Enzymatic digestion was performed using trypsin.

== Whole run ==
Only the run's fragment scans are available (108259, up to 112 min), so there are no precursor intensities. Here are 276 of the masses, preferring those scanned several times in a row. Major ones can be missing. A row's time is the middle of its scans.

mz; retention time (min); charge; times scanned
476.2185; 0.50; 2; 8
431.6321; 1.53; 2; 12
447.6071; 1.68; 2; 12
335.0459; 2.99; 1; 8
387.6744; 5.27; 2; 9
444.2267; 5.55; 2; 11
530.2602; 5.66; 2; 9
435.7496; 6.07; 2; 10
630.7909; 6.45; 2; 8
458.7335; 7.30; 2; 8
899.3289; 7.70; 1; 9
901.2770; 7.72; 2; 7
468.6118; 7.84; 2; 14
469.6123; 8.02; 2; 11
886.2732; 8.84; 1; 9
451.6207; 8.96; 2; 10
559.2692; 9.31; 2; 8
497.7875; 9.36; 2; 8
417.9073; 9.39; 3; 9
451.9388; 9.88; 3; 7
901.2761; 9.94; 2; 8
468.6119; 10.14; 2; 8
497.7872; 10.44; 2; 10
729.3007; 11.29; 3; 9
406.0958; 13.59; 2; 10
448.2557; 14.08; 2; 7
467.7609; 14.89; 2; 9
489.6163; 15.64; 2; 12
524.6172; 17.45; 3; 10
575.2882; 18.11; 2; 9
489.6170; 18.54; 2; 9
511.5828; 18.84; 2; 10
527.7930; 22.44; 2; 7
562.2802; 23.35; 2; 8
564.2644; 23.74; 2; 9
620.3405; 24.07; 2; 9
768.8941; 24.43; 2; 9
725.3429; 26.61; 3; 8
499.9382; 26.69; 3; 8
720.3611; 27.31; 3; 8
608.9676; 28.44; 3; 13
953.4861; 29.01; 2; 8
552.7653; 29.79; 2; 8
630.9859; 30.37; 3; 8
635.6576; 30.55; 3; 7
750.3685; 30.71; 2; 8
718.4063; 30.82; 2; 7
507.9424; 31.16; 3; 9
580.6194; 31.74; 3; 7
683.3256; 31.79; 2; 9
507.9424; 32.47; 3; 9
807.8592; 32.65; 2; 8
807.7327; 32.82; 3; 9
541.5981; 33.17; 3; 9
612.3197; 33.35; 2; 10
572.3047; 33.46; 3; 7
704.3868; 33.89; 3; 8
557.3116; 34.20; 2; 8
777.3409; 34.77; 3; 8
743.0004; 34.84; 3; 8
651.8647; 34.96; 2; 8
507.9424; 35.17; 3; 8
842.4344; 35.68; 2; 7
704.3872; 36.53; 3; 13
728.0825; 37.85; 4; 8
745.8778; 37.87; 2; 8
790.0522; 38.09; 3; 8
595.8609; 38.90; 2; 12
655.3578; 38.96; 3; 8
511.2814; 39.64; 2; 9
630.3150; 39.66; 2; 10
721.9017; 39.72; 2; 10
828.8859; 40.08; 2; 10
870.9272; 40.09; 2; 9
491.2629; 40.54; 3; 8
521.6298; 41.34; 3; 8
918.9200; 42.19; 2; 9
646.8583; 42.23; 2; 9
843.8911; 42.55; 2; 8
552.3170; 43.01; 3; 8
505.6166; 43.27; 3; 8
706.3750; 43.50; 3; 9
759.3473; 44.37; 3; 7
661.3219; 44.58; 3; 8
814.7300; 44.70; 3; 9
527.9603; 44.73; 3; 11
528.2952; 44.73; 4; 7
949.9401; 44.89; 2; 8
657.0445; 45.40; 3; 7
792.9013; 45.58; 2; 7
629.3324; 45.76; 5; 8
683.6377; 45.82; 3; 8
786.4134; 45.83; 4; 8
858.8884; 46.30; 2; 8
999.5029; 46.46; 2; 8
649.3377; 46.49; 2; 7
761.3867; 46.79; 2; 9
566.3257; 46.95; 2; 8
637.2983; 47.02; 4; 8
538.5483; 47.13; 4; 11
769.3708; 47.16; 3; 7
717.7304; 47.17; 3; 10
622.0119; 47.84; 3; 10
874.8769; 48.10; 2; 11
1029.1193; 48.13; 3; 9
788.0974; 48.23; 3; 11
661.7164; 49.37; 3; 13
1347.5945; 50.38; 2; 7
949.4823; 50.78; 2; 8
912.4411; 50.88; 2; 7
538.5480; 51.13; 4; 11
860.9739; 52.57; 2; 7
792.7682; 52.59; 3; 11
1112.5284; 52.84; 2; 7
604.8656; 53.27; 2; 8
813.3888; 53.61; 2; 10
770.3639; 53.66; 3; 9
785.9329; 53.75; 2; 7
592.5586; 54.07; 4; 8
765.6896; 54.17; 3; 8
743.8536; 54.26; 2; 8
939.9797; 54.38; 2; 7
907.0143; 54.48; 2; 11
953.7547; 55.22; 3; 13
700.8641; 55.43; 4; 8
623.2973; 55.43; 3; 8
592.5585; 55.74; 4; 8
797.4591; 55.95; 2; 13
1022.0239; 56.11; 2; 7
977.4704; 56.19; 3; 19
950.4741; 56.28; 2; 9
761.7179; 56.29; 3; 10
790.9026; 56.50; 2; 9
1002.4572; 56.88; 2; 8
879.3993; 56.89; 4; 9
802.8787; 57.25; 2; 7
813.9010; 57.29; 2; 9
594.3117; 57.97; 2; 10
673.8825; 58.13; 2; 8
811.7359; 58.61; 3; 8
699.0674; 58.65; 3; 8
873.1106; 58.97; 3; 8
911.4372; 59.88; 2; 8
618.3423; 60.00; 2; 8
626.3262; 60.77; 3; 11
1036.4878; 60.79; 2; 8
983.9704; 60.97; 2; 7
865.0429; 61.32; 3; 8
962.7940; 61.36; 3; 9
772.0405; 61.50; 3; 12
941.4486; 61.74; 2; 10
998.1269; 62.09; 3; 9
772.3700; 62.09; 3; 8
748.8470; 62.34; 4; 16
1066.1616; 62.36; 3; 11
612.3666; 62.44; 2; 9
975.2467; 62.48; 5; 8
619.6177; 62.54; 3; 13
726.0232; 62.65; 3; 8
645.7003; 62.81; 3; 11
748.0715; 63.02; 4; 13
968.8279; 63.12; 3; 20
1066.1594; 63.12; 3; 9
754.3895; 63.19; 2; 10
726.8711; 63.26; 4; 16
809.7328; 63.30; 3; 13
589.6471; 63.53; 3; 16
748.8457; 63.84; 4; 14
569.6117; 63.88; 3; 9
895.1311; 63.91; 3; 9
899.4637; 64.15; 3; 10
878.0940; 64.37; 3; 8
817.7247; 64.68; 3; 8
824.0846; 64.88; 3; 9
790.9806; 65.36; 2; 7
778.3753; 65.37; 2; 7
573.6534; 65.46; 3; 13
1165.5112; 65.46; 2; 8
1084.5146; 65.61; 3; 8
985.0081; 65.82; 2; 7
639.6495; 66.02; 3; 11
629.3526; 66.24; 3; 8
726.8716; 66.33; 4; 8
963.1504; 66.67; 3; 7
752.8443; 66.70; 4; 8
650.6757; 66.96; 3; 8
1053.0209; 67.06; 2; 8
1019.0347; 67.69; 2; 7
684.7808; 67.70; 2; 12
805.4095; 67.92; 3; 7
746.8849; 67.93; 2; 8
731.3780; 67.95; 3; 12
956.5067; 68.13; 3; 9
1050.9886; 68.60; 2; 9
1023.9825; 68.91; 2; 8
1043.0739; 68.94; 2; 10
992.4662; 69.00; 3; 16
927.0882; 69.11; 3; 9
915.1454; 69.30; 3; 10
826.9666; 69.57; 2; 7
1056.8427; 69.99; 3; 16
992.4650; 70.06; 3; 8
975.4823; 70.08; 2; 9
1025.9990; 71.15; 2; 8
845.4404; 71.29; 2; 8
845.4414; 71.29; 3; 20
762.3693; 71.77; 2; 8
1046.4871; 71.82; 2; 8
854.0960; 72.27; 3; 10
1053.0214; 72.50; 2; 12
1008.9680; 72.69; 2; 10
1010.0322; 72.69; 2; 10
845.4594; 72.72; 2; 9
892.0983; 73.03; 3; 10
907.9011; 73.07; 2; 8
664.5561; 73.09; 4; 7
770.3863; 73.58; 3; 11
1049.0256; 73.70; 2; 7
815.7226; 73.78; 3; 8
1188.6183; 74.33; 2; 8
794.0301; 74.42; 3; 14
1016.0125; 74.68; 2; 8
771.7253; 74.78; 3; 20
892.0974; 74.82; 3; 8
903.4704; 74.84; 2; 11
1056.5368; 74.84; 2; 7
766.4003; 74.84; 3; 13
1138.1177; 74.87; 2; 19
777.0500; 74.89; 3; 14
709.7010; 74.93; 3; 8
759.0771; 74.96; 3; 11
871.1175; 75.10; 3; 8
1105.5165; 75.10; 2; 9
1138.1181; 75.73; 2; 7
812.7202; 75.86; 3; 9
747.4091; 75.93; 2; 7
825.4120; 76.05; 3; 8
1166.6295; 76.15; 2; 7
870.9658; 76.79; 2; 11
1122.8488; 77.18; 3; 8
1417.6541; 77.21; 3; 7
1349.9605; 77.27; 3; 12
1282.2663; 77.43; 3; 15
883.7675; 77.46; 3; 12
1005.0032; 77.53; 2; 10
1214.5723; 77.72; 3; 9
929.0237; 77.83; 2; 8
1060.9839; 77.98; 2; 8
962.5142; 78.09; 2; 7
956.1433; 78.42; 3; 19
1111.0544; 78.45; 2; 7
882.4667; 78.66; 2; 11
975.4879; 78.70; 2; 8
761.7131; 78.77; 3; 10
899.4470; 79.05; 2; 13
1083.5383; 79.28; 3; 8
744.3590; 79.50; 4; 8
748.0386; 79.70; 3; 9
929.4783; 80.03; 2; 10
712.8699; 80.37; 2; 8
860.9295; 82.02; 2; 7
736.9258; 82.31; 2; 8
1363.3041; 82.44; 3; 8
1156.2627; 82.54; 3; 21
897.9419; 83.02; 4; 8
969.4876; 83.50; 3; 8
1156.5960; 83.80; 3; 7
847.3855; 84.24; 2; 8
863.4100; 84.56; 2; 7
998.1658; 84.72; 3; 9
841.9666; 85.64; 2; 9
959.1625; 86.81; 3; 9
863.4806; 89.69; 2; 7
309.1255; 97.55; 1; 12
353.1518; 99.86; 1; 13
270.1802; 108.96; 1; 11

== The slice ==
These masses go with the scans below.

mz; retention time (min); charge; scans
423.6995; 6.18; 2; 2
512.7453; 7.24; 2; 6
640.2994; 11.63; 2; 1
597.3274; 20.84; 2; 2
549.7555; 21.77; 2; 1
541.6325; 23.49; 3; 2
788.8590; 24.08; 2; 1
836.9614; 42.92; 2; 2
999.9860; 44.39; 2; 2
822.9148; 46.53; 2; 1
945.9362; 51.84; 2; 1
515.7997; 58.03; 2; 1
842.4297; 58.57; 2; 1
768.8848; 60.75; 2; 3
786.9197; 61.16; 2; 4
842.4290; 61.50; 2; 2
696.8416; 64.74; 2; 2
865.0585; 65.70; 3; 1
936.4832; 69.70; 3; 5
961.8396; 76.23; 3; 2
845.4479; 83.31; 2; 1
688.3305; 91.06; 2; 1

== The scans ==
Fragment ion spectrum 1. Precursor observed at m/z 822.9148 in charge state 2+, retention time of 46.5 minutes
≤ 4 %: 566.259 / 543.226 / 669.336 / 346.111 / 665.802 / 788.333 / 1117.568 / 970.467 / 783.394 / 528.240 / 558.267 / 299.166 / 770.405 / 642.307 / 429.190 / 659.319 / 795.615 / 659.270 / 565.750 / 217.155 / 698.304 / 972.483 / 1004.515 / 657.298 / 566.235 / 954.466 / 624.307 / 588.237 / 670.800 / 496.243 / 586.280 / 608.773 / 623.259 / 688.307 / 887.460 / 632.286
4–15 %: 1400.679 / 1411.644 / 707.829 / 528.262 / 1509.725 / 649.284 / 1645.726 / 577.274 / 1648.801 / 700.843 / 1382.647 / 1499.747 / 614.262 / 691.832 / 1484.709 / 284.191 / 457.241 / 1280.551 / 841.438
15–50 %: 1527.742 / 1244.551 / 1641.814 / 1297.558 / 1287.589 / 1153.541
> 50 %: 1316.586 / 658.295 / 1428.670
Best candidate: ALEDVNKAEC[Carbamidomethyl]NALVV (confidence 99%)
Annotated peaks: 217.155 = y2, 429.190 = b4, 457.241 = internal DVNK, 528.262 = b5, 614.262 = b11-NH3(2+), 624.307 = b6-H2O, 642.307 = b6, 649.284 = b12-H2O(2+), 658.295 = b12(2+), 770.405 = b7, 841.438 = b8, 970.467 = b9, 1117.568 = y10, 1244.551 = b11, 1400.679 = a13, 1411.644 = b13-NH3, 1428.670 = b13, 1499.747 = a14, 1509.725 = b14-H2O, 1527.742 = b14

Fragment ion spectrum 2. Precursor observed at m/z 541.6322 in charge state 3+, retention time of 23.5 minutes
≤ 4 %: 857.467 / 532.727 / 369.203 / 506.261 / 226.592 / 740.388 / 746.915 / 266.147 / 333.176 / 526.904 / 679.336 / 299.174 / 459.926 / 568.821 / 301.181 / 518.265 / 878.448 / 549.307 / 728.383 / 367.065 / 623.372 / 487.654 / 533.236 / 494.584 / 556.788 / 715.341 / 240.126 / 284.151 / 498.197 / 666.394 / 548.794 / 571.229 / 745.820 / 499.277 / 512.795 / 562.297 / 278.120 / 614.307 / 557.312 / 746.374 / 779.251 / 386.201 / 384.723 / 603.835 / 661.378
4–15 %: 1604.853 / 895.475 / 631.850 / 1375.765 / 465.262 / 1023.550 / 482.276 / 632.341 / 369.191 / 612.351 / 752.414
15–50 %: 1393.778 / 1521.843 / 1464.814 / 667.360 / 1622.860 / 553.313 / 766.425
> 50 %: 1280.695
Best candidate: TGAIGSLKEVNAIGHR (confidence 99%)
Annotated peaks: 369.203 = y3, 465.262 = y4-NH3, 482.276 = y4, 553.313 = y5, 562.297 = b12-H2O(2+), 568.821 = y10(2+), 603.835 = y11-NH3(2+), 612.351 = y11(2+), 631.850 = y12-H2O(2+), 632.341 = y12-NH3(2+), 667.360 = y6, 752.414 = y15-H2O(2+), 766.425 = y7, 857.467 = b9, 878.448 = y8-NH3, 895.475 = y8, 1023.550 = y9, 1280.695 = y12, 1375.765 = y13-H2O, 1393.778 = y13, 1464.814 = y14, 1521.843 = y15

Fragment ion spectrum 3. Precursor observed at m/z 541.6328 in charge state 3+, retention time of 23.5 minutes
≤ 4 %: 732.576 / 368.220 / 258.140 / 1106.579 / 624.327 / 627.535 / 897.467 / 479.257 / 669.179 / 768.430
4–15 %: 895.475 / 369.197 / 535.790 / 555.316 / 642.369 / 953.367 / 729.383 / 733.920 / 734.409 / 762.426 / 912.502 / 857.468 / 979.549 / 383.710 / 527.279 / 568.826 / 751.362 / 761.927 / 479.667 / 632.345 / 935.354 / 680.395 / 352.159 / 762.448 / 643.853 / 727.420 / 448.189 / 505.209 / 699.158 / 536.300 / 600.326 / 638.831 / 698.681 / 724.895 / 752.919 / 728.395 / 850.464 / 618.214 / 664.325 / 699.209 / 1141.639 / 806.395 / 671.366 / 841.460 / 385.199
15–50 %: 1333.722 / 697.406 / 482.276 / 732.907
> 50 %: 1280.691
The same precursor as scan 2 and at about the same time. Recurring here: that scan's b9, y3, y4, y8, y10(2+) and y12.
Best candidate: TGAIGSLKEVNAIGHR (confidence 99%)
Annotated peaks: 369.197 = y3, 383.710 = y7(2+), 482.276 = y4, 527.279 = b11-NH3(2+), 535.790 = b11(2+), 536.300 = y5-NH3, 568.826 = y10(2+), 600.326 = b7, 632.345 = y12-NH3(2+), 697.406 = y13(2+), 724.895 = b15(2+), 732.907 = y14(2+), 752.919 = y15-NH3(2+), 857.468 = b9, 895.475 = y8, 1141.639 = b12, 1280.691 = y12

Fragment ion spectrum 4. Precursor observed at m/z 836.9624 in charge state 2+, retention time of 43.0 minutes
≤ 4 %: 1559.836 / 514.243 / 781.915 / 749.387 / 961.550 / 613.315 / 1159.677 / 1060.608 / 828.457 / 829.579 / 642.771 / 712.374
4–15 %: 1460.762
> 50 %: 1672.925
Best candidate: IVEGDVVVIRYEGPK (confidence 90%)
Annotated peaks: 514.243 = b5, 613.315 = b6, 712.374 = b7, 749.387 = y6, 828.457 = precursor-NH3(2+), 961.550 = y8, 1060.608 = y9, 1159.677 = y10, 1460.762 = y13, 1559.836 = y14, 1672.925 = precursor

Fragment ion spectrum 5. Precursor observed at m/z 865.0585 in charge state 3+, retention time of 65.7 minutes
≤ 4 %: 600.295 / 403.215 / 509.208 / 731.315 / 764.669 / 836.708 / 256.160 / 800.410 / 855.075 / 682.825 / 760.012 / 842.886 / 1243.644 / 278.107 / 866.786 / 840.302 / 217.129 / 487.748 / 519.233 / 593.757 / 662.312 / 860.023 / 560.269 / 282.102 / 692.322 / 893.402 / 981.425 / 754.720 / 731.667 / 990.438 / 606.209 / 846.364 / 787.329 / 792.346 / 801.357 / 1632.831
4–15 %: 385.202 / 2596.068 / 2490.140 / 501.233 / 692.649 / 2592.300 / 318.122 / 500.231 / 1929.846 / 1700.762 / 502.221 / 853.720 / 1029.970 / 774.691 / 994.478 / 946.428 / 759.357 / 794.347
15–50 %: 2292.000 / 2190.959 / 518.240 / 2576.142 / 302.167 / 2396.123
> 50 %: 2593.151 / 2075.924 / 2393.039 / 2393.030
Best candidate: SITTDPFMTTDNGNYFWDRPSK (confidence 90%)
Annotated peaks: 302.167 = b3, 385.202 = b4-H2O, 403.215 = b4, 500.231 = b5-H2O, 518.240 = b5, 692.322 = y11(2+), 764.669 = y19(3+), 893.402 = b8, 981.425 = y16-NH3(2+), 1029.970 = y17-NH3(2+), 1700.762 = y14, 2075.924 = y17, 2190.959 = y18, 2292.000 = y19, 2393.039 = y20, 2593.151 = precursor

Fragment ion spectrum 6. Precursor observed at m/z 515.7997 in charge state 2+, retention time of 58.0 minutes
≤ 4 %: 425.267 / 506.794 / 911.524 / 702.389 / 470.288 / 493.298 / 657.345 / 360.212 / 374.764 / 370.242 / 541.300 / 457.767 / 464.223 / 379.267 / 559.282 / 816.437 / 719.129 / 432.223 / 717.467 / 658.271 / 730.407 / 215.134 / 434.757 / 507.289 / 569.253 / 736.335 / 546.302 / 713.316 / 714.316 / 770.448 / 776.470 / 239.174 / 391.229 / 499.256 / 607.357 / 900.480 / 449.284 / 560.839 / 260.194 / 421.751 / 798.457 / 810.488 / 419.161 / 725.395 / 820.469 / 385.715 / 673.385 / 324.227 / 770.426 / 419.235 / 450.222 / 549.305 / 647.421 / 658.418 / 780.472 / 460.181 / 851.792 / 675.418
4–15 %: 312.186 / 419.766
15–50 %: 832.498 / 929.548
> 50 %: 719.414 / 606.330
Best candidate: TPIIGNLFR (confidence 80%)
Annotated peaks: 312.186 = b3, 324.227 = internal PII, 360.212 = y6(2+), 425.267 = b4, 432.223 = internal GNLF, 506.794 = precursor-H2O(2+), 507.289 = precursor-NH3(2+), 549.305 = y4, 606.330 = y5, 702.389 = y6-NH3, 719.414 = y6, 832.498 = y7, 929.548 = y8

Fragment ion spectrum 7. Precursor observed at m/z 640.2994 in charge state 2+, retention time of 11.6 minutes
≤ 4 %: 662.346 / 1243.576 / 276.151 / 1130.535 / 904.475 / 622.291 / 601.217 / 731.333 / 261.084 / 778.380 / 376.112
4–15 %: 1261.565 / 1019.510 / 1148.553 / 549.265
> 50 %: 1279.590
Best candidate: MEDNKLC[Carbamidomethyl]LEK (confidence 99%)
Annotated peaks: 261.084 = b2, 276.151 = y2, 376.112 = b3, 549.265 = y4, 601.217 = b5-NH3, 662.346 = y5, 731.333 = b6, 904.475 = y7, 1019.510 = y8, 1130.535 = y9-H2O, 1148.553 = y9, 1279.590 = precursor

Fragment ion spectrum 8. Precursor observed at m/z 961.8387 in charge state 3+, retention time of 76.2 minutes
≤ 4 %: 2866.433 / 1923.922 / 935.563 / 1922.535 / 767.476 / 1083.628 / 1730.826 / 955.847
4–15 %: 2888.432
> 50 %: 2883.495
Best candidate: [Gln->pyro-Glu]-QQLDHFEVPESAPVGIAFPAPIKPGQK (confidence 60%)
Annotated peaks: 767.476 = y7, 935.563 = y9, 955.847 = precursor-H2O(3+), 1730.826 = b16, 2883.495 = precursor

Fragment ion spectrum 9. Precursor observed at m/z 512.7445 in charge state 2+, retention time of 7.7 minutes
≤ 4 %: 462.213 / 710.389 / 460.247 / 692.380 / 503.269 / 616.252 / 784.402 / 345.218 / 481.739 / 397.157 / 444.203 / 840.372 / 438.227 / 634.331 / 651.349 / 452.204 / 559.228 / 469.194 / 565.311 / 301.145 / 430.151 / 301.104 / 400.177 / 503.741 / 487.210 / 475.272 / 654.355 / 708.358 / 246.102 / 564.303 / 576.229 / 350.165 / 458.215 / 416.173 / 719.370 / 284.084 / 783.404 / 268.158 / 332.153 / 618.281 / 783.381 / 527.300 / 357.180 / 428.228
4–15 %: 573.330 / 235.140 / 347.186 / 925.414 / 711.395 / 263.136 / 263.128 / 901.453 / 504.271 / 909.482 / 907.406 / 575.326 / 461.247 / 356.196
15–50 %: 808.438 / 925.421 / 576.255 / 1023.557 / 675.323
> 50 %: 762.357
Best candidate: VYSVNDAEK (confidence 99%)
Annotated peaks: 235.140 = a2, 263.136 = b2, 301.145 = internal SVN, 332.153 = b3-H2O, 347.186 = y3, 350.165 = b3, 400.177 = internal VNDA, 416.173 = internal SVND, 430.151 = internal NDAE, 444.203 = y4-H2O, 462.213 = y4, 503.741 = precursor-H2O(2+), 559.228 = y5-NH3, 576.255 = y5, 675.323 = y6, 762.357 = y7, 907.406 = y8-H2O, 925.421 = y8

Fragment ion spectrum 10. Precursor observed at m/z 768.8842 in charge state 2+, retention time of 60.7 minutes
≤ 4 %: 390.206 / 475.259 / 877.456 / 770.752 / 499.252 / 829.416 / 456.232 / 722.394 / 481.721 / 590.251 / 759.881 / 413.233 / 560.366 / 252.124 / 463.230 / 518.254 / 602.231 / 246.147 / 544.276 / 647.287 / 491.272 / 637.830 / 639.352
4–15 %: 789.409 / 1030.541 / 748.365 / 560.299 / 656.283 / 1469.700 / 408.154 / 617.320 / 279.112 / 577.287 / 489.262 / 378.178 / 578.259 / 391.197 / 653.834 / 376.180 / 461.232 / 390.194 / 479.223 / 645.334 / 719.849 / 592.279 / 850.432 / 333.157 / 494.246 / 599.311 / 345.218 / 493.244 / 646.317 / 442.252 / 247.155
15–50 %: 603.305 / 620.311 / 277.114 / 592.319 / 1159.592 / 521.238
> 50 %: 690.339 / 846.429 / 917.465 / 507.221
Best candidate: VMFEIAGVSEEVAR (confidence 99%)
Annotated peaks: 345.218 = y3, 378.178 = b3, 408.154 = internal MFE, 507.221 = b4, 521.238 = internal MFEI, 603.305 = y5, 620.311 = b5, 653.834 = y12(2+), 690.339 = y6, 748.365 = b7, 759.881 = precursor-H2O(2+), 789.409 = y7, 829.416 = b8-H2O, 846.429 = y8, 917.465 = y9, 1030.541 = y10, 1159.592 = y11

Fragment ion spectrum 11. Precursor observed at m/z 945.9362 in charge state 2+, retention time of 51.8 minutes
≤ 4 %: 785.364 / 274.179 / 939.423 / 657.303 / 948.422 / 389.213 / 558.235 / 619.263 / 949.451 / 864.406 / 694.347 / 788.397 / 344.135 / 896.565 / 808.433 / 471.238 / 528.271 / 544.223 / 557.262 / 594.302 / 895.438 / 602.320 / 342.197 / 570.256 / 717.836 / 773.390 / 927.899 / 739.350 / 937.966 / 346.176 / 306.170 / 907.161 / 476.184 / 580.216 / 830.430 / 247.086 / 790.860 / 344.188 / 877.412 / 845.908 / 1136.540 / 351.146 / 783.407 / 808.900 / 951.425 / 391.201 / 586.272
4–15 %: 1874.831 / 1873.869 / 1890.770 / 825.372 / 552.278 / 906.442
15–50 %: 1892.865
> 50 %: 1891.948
Best candidate: unknown

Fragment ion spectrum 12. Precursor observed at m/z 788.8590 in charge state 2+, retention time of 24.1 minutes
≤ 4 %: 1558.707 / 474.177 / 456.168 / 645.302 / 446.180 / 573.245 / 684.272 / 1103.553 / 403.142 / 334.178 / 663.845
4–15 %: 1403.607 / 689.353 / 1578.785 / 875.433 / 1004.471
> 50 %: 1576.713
Best candidate: TADDAVEWAERGEK (confidence 90%)
Annotated peaks: 403.142 = b4, 456.168 = b5-H2O, 474.177 = b5, 573.245 = b6, 645.302 = y11(2+), 684.272 = b7-H2O, 689.353 = y6, 875.433 = y7, 1004.471 = y8, 1103.553 = y9, 1576.713 = precursor

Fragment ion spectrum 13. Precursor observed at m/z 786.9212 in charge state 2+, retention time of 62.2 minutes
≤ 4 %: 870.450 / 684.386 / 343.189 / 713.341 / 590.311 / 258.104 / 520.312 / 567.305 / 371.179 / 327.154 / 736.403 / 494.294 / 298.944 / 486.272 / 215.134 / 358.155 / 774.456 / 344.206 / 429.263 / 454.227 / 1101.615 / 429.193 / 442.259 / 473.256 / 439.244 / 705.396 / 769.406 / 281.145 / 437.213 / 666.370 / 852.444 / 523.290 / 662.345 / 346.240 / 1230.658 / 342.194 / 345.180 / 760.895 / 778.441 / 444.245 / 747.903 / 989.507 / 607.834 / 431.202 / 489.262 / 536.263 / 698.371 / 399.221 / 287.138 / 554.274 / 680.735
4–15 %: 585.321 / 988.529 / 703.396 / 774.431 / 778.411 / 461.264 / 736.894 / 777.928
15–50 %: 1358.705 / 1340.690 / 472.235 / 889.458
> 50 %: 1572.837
Best candidate: TIQELVDALEDAKK (confidence 99%)
Annotated peaks: 215.134 = b2, 343.189 = b3, 346.240 = y3, 399.221 = internal LVDA, 429.193 = internal DALE, 444.245 = y4-NH3, 454.227 = b4-H2O, 461.264 = y4, 472.235 = b4, 567.305 = b5-H2O, 585.321 = b5, 590.311 = y5, 666.370 = b6-H2O, 684.386 = b6, 703.396 = y6, 736.403 = y13(2+), 774.431 = y7, 777.928 = precursor-H2O(2+), 778.411 = precursor-NH3(2+), 852.444 = b8-H2O, 870.450 = b8, 889.458 = y8, 988.529 = y9, 1101.615 = y10, 1230.658 = y11, 1340.690 = y12-H2O, 1358.705 = y12, 1572.837 = precursor

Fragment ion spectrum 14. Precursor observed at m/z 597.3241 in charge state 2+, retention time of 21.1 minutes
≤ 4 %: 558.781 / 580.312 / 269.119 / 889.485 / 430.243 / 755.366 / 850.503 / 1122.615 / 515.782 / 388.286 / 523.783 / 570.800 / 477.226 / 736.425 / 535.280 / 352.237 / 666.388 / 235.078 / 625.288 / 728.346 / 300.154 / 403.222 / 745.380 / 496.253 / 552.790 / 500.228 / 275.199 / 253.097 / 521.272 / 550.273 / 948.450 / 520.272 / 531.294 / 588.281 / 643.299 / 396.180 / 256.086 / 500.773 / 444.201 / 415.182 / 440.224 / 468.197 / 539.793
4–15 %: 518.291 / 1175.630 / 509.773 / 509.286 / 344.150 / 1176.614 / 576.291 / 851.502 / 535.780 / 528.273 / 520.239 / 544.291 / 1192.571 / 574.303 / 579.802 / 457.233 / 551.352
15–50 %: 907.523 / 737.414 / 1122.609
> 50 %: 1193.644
Best candidate: ASQGLADYLKK (confidence 99%)
Annotated peaks: 269.119 = b3-H2O, 300.154 = internal LAD, 344.150 = b4, 388.286 = y3, 457.233 = b5, 509.286 = y9-H2O(2+), 509.773 = y9-NH3(2+), 518.291 = y9(2+), 520.272 = internal DYLK, 528.273 = b6, 551.352 = y4, 625.288 = b7-H2O, 643.299 = b7, 666.388 = y5, 737.414 = y6, 850.503 = y7, 907.523 = y8, 1122.615 = y10, 1193.644 = precursor

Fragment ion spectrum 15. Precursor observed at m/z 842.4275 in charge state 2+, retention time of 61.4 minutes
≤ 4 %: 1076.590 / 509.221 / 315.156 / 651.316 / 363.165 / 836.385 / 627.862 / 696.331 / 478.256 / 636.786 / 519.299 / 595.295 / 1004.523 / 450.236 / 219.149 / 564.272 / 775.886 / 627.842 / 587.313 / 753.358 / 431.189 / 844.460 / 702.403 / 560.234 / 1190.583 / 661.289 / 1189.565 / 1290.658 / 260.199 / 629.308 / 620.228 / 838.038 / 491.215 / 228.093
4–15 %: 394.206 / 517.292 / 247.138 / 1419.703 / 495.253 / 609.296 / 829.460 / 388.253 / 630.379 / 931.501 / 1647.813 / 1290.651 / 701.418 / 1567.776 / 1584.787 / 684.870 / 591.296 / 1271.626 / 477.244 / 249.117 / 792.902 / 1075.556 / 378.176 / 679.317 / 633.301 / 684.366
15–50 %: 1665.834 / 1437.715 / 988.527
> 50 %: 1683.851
Best candidate: VFFTNSGTEAIEGAIK (confidence 99%)
Annotated peaks: 219.149 = a2, 247.138 = b2, 260.199 = y2, 363.165 = internal FTN, 388.253 = y4, 394.206 = b3, 477.244 = b4-H2O, 495.253 = b4, 517.292 = y5, 591.296 = b5-H2O, 595.295 = y12(2+), 609.296 = b5, 630.379 = y6, 679.317 = b6-NH3, 696.331 = b6, 701.418 = y7, 753.358 = b7, 792.902 = y15(2+), 836.385 = b8-H2O, 931.501 = y9, 988.527 = y10, 1075.556 = y11, 1290.651 = y13, 1419.703 = y14-H2O, 1437.715 = y14, 1567.776 = y15-NH3, 1584.787 = y15, 1683.851 = precursor

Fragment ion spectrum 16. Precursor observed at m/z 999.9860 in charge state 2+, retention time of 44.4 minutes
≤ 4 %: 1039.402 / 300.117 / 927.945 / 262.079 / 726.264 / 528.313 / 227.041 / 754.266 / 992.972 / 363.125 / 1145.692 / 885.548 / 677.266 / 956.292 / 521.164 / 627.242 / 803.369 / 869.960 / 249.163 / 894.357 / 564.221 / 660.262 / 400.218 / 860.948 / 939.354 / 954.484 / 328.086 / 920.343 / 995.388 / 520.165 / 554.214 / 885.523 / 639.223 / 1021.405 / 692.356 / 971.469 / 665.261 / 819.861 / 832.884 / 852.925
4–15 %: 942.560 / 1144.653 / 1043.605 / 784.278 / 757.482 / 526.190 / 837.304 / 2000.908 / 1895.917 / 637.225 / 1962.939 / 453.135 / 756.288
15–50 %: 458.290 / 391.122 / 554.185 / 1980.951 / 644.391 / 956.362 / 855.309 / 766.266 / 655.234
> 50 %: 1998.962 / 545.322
Best candidate: TC[Carbamidomethyl]EYTEATTGQLVSPITK (confidence 99%)
Annotated peaks: 262.079 = b2, 363.125 = a3, 391.122 = b3, 400.218 = internal TGQL, 458.290 = y4, 526.190 = a4, 528.313 = y5-NH3, 545.322 = y5, 554.185 = b4, 627.242 = a5, 637.225 = b5-H2O, 644.391 = y6, 655.234 = b5, 757.482 = y7, 766.266 = b6-H2O, 784.278 = b6, 837.304 = b7-H2O, 855.309 = b7, 860.948 = y16-NH3(2+), 885.548 = y8, 942.560 = y9, 956.362 = b8, 1039.402 = b9-H2O, 1043.605 = y10, 1144.653 = y11, 1998.962 = precursor

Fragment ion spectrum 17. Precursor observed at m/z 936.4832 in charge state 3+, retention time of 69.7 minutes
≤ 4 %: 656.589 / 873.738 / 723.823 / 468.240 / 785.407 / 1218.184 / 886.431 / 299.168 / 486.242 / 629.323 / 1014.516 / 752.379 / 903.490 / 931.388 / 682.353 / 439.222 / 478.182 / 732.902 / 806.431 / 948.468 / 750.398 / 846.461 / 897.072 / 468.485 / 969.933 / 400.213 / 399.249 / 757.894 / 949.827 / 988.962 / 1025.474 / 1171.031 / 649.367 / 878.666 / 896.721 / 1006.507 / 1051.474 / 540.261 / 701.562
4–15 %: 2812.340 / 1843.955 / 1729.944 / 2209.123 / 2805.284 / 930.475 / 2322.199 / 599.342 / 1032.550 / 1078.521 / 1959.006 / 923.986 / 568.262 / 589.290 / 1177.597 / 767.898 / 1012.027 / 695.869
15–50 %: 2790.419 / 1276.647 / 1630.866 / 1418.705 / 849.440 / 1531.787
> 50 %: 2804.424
Best candidate: ALATELGEYGADKVIVVDNPALETYR (confidence 90%)
Annotated peaks: 439.222 = y3, 468.240 = b5-H2O, 568.262 = y4, 589.290 = y10(2+), 599.342 = b6, 752.379 = y6, 757.894 = b15-NH3(2+), 785.407 = b8, 849.440 = y7, 930.475 = precursor-H2O(3+), 948.468 = b9, 1012.027 = y18(2+), 1078.521 = y9, 1177.597 = y10, 1276.647 = y11, 1418.705 = b14, 1531.787 = b15, 1630.866 = b16, 1729.944 = b17, 1959.006 = b19, 2209.123 = y20, 2322.199 = y21

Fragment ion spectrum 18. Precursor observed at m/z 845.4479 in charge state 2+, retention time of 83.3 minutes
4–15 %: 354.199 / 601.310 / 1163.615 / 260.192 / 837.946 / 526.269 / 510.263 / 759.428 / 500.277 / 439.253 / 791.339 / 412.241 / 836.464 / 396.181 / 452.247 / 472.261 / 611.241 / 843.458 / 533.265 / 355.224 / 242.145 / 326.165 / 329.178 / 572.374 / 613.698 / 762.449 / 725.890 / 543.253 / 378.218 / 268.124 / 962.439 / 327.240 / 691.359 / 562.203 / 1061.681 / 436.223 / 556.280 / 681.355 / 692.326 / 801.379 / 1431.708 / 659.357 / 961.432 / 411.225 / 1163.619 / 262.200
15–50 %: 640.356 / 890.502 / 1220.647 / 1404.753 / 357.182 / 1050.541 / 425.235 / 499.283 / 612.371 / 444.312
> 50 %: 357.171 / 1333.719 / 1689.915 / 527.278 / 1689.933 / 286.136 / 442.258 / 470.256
Best candidate: DGLALGIC[Carbamidomethyl]NGFQALIK (confidence 99%)
Annotated peaks: 260.192 = y2, 268.124 = b3-H2O, 286.136 = b3, 329.178 = a4, 357.182 = b4, 444.312 = y4, 452.247 = b5-H2O, 470.256 = b5, 499.283 = a6, 527.278 = b6, 572.374 = y5, 612.371 = a7, 640.356 = b7, 759.428 = y14(2+), 890.502 = y8, 1050.541 = y9, 1163.619 = y10, 1220.647 = y11, 1333.719 = y12, 1404.753 = y13

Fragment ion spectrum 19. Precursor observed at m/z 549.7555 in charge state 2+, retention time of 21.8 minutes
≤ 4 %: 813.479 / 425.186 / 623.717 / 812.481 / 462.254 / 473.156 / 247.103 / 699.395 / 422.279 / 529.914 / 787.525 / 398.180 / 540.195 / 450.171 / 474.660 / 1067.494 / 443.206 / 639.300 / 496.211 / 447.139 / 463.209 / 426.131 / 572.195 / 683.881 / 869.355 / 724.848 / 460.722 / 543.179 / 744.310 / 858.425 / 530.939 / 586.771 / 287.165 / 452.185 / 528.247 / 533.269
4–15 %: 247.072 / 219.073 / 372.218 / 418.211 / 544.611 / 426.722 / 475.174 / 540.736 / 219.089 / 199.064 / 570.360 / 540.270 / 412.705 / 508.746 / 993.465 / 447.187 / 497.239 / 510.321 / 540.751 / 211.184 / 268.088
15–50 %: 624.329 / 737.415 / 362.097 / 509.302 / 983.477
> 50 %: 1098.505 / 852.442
Best candidate: DMDIDSFKK (confidence 99%)
Annotated peaks: 247.072 = b2, 362.097 = b3, 418.211 = y7-NH3(2+), 422.279 = y3, 426.722 = y7(2+), 447.187 = a4, 475.174 = b4, 509.302 = y4, 540.751 = precursor-H2O(2+), 572.195 = b5-H2O, 624.329 = y5, 737.415 = y6, 852.442 = y7, 983.477 = y8, 1098.505 = precursor

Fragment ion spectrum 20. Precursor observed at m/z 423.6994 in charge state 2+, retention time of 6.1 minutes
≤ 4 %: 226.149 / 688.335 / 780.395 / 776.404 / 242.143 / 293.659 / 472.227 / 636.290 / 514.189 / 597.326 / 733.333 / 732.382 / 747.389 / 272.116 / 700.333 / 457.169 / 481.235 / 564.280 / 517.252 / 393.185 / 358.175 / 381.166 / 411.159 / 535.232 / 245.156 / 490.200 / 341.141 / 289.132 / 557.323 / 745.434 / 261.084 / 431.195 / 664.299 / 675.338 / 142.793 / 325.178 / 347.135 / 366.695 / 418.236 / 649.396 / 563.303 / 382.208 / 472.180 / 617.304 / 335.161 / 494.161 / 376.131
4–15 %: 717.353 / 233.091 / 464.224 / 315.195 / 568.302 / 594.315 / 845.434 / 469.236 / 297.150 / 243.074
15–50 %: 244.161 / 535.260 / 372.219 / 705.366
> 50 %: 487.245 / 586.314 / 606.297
Best candidate: EMVDGAPK (confidence 99%)
Annotated peaks: 233.091 = a2, 243.074 = b2-H2O, 244.161 = y2, 261.084 = b2, 293.659 = y6(2+), 315.195 = y3, 341.141 = internal DGAP, 372.219 = y4, 457.169 = b4-H2O, 469.236 = y5-H2O, 487.245 = y5, 514.189 = b5-H2O, 568.302 = y6-H2O, 586.314 = y6, 700.333 = y7-NH3, 717.353 = y7
Likely co-fragmented peptide: AAVAAASMR, charge 2, m/z 424.22; its peaks: 393.185 = y3, 464.224 = y4, 535.260 = y5, 606.297 = y6, 705.366 = y7, 776.404 = y8

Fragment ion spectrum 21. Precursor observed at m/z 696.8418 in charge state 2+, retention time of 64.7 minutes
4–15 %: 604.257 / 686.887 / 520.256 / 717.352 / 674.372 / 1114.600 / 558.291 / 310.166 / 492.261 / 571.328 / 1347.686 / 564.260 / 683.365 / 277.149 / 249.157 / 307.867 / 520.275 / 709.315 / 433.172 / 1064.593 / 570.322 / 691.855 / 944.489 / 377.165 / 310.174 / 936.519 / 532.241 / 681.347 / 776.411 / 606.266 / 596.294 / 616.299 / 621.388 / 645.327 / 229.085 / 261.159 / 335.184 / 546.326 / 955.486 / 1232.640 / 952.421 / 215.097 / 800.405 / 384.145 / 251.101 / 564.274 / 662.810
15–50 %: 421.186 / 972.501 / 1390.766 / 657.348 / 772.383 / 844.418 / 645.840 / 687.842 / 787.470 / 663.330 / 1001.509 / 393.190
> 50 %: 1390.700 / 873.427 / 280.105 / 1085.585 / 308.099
Best candidate: C[Carbamidomethyl]FIVTDSFLYK (confidence 99%)
Annotated peaks: 280.105 = a2, 308.099 = b2, 310.174 = y2, 393.190 = a3, 421.186 = b3, 492.261 = a4, 520.256 = b4, 570.322 = y4, 657.348 = y5, 687.842 = precursor-H2O(2+), 772.383 = y6, 873.427 = y7, 952.421 = b8-H2O, 955.486 = y8-NH3, 972.501 = y8, 1085.585 = y9, 1232.640 = y10

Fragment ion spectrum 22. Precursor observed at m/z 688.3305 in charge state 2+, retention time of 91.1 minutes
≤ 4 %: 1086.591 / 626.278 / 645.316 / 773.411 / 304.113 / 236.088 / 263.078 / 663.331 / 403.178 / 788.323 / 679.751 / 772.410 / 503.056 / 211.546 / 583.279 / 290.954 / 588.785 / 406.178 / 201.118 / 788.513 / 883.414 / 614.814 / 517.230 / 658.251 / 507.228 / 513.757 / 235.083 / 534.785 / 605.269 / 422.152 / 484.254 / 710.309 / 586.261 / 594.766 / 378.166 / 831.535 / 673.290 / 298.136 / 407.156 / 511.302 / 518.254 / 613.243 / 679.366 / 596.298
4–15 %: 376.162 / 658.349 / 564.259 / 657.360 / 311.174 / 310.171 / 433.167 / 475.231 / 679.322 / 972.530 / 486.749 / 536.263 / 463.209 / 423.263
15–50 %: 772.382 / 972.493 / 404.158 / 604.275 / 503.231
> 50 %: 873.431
Relative to scan 21, the neutral mass is about 17.02 Da lighter. The peaks in common include scan 21's y2, y5, y6, y7 and y8. Shifted by that mass: scan 21's b3 to 404.158, b4 to 503.231.
Best candidate: C[Pyro-carbamidomethyl]FIVTDSFLYK (confidence 70%)
Annotated peaks: 304.113 = internal TDS, 310.171 = y2, 376.162 = a3, 403.178 = internal VTDS, 404.158 = b3, 423.263 = y3, 475.231 = a4, 486.749 = y8(2+), 503.231 = b4, 534.785 = y9-NH3(2+), 586.261 = b5-H2O, 604.275 = b5, 657.360 = y5, 679.322 = precursor-H2O(2+), 772.382 = y6, 788.323 = b7-H2O, 873.431 = y7, 972.493 = y8

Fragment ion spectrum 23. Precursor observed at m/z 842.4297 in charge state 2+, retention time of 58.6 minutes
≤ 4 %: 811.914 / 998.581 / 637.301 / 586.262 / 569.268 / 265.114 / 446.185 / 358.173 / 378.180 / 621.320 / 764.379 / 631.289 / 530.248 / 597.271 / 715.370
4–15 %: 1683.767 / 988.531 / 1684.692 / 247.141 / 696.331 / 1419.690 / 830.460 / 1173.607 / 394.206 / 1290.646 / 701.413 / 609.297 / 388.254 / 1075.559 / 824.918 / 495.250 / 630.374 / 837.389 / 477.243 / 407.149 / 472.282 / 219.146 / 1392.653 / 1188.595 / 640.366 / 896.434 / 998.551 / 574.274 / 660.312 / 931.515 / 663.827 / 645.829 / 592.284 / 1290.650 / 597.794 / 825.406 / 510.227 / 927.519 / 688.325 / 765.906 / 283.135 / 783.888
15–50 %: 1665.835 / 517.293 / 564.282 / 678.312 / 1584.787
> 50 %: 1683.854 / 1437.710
The same precursor as scan 15, but 3 min earlier. Shared peaks include that scan's y6, y7, y9, y10, y11, y13, y14 and y15.
Best candidate: VFFTNSGTEAIEGAIK (confidence 99%)
Annotated peaks: 219.146 = a2, 247.141 = b2, 388.254 = y4, 394.206 = b3, 477.243 = b4-H2O, 495.250 = b4, 517.293 = y5, 592.284 = b5-NH3, 609.297 = b5, 630.374 = y6, 637.301 = y13-NH3(2+), 645.829 = y13(2+), 678.312 = b6-H2O, 696.331 = b6, 701.413 = y7, 783.888 = y15-H2O(2+), 830.460 = y8, 837.389 = b8-NH3, 931.515 = y9, 988.531 = y10, 1075.559 = y11, 1290.650 = y13, 1419.690 = y14-H2O, 1437.710 = y14, 1584.787 = y15, 1683.854 = precursor

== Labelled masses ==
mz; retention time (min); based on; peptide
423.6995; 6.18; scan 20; EMVDGAPK
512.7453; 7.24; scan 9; VYSVNDAEK
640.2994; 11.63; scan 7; MEDNKLC[Carbamidomethyl]LEK
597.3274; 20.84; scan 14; ASQGLADYLKK
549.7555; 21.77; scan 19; DMDIDSFKK
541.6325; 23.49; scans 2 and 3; TGAIGSLKEVNAIGHR
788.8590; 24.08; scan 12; TADDAVEWAERGEK
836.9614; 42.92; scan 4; IVEGDVVVIRYEGPK
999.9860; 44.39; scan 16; TC[Carbamidomethyl]EYTEATTGQLVSPITK
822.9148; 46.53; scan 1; ALEDVNKAEC[Carbamidomethyl]NALVV
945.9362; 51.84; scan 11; no label
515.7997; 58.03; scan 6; TPIIGNLFR (uncertain)
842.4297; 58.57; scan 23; VFFTNSGTEAIEGAIK
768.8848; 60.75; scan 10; VMFEIAGVSEEVAR
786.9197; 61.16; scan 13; TIQELVDALEDAKK
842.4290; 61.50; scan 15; VFFTNSGTEAIEGAIK
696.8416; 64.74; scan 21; C[Carbamidomethyl]FIVTDSFLYK
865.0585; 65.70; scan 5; SITTDPFMTTDNGNYFWDRPSK
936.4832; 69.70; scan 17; ALATELGEYGADKVIVVDNPALETYR
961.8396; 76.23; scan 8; [Gln->pyro-Glu]-QQLDHFEVPESAPVGIAFPAPIKPGQK (uncertain)
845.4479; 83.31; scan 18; DGLALGIC[Carbamidomethyl]NGFQALIK
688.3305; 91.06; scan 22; C[Pyro-carbamidomethyl]FIVTDSFLYK (uncertain)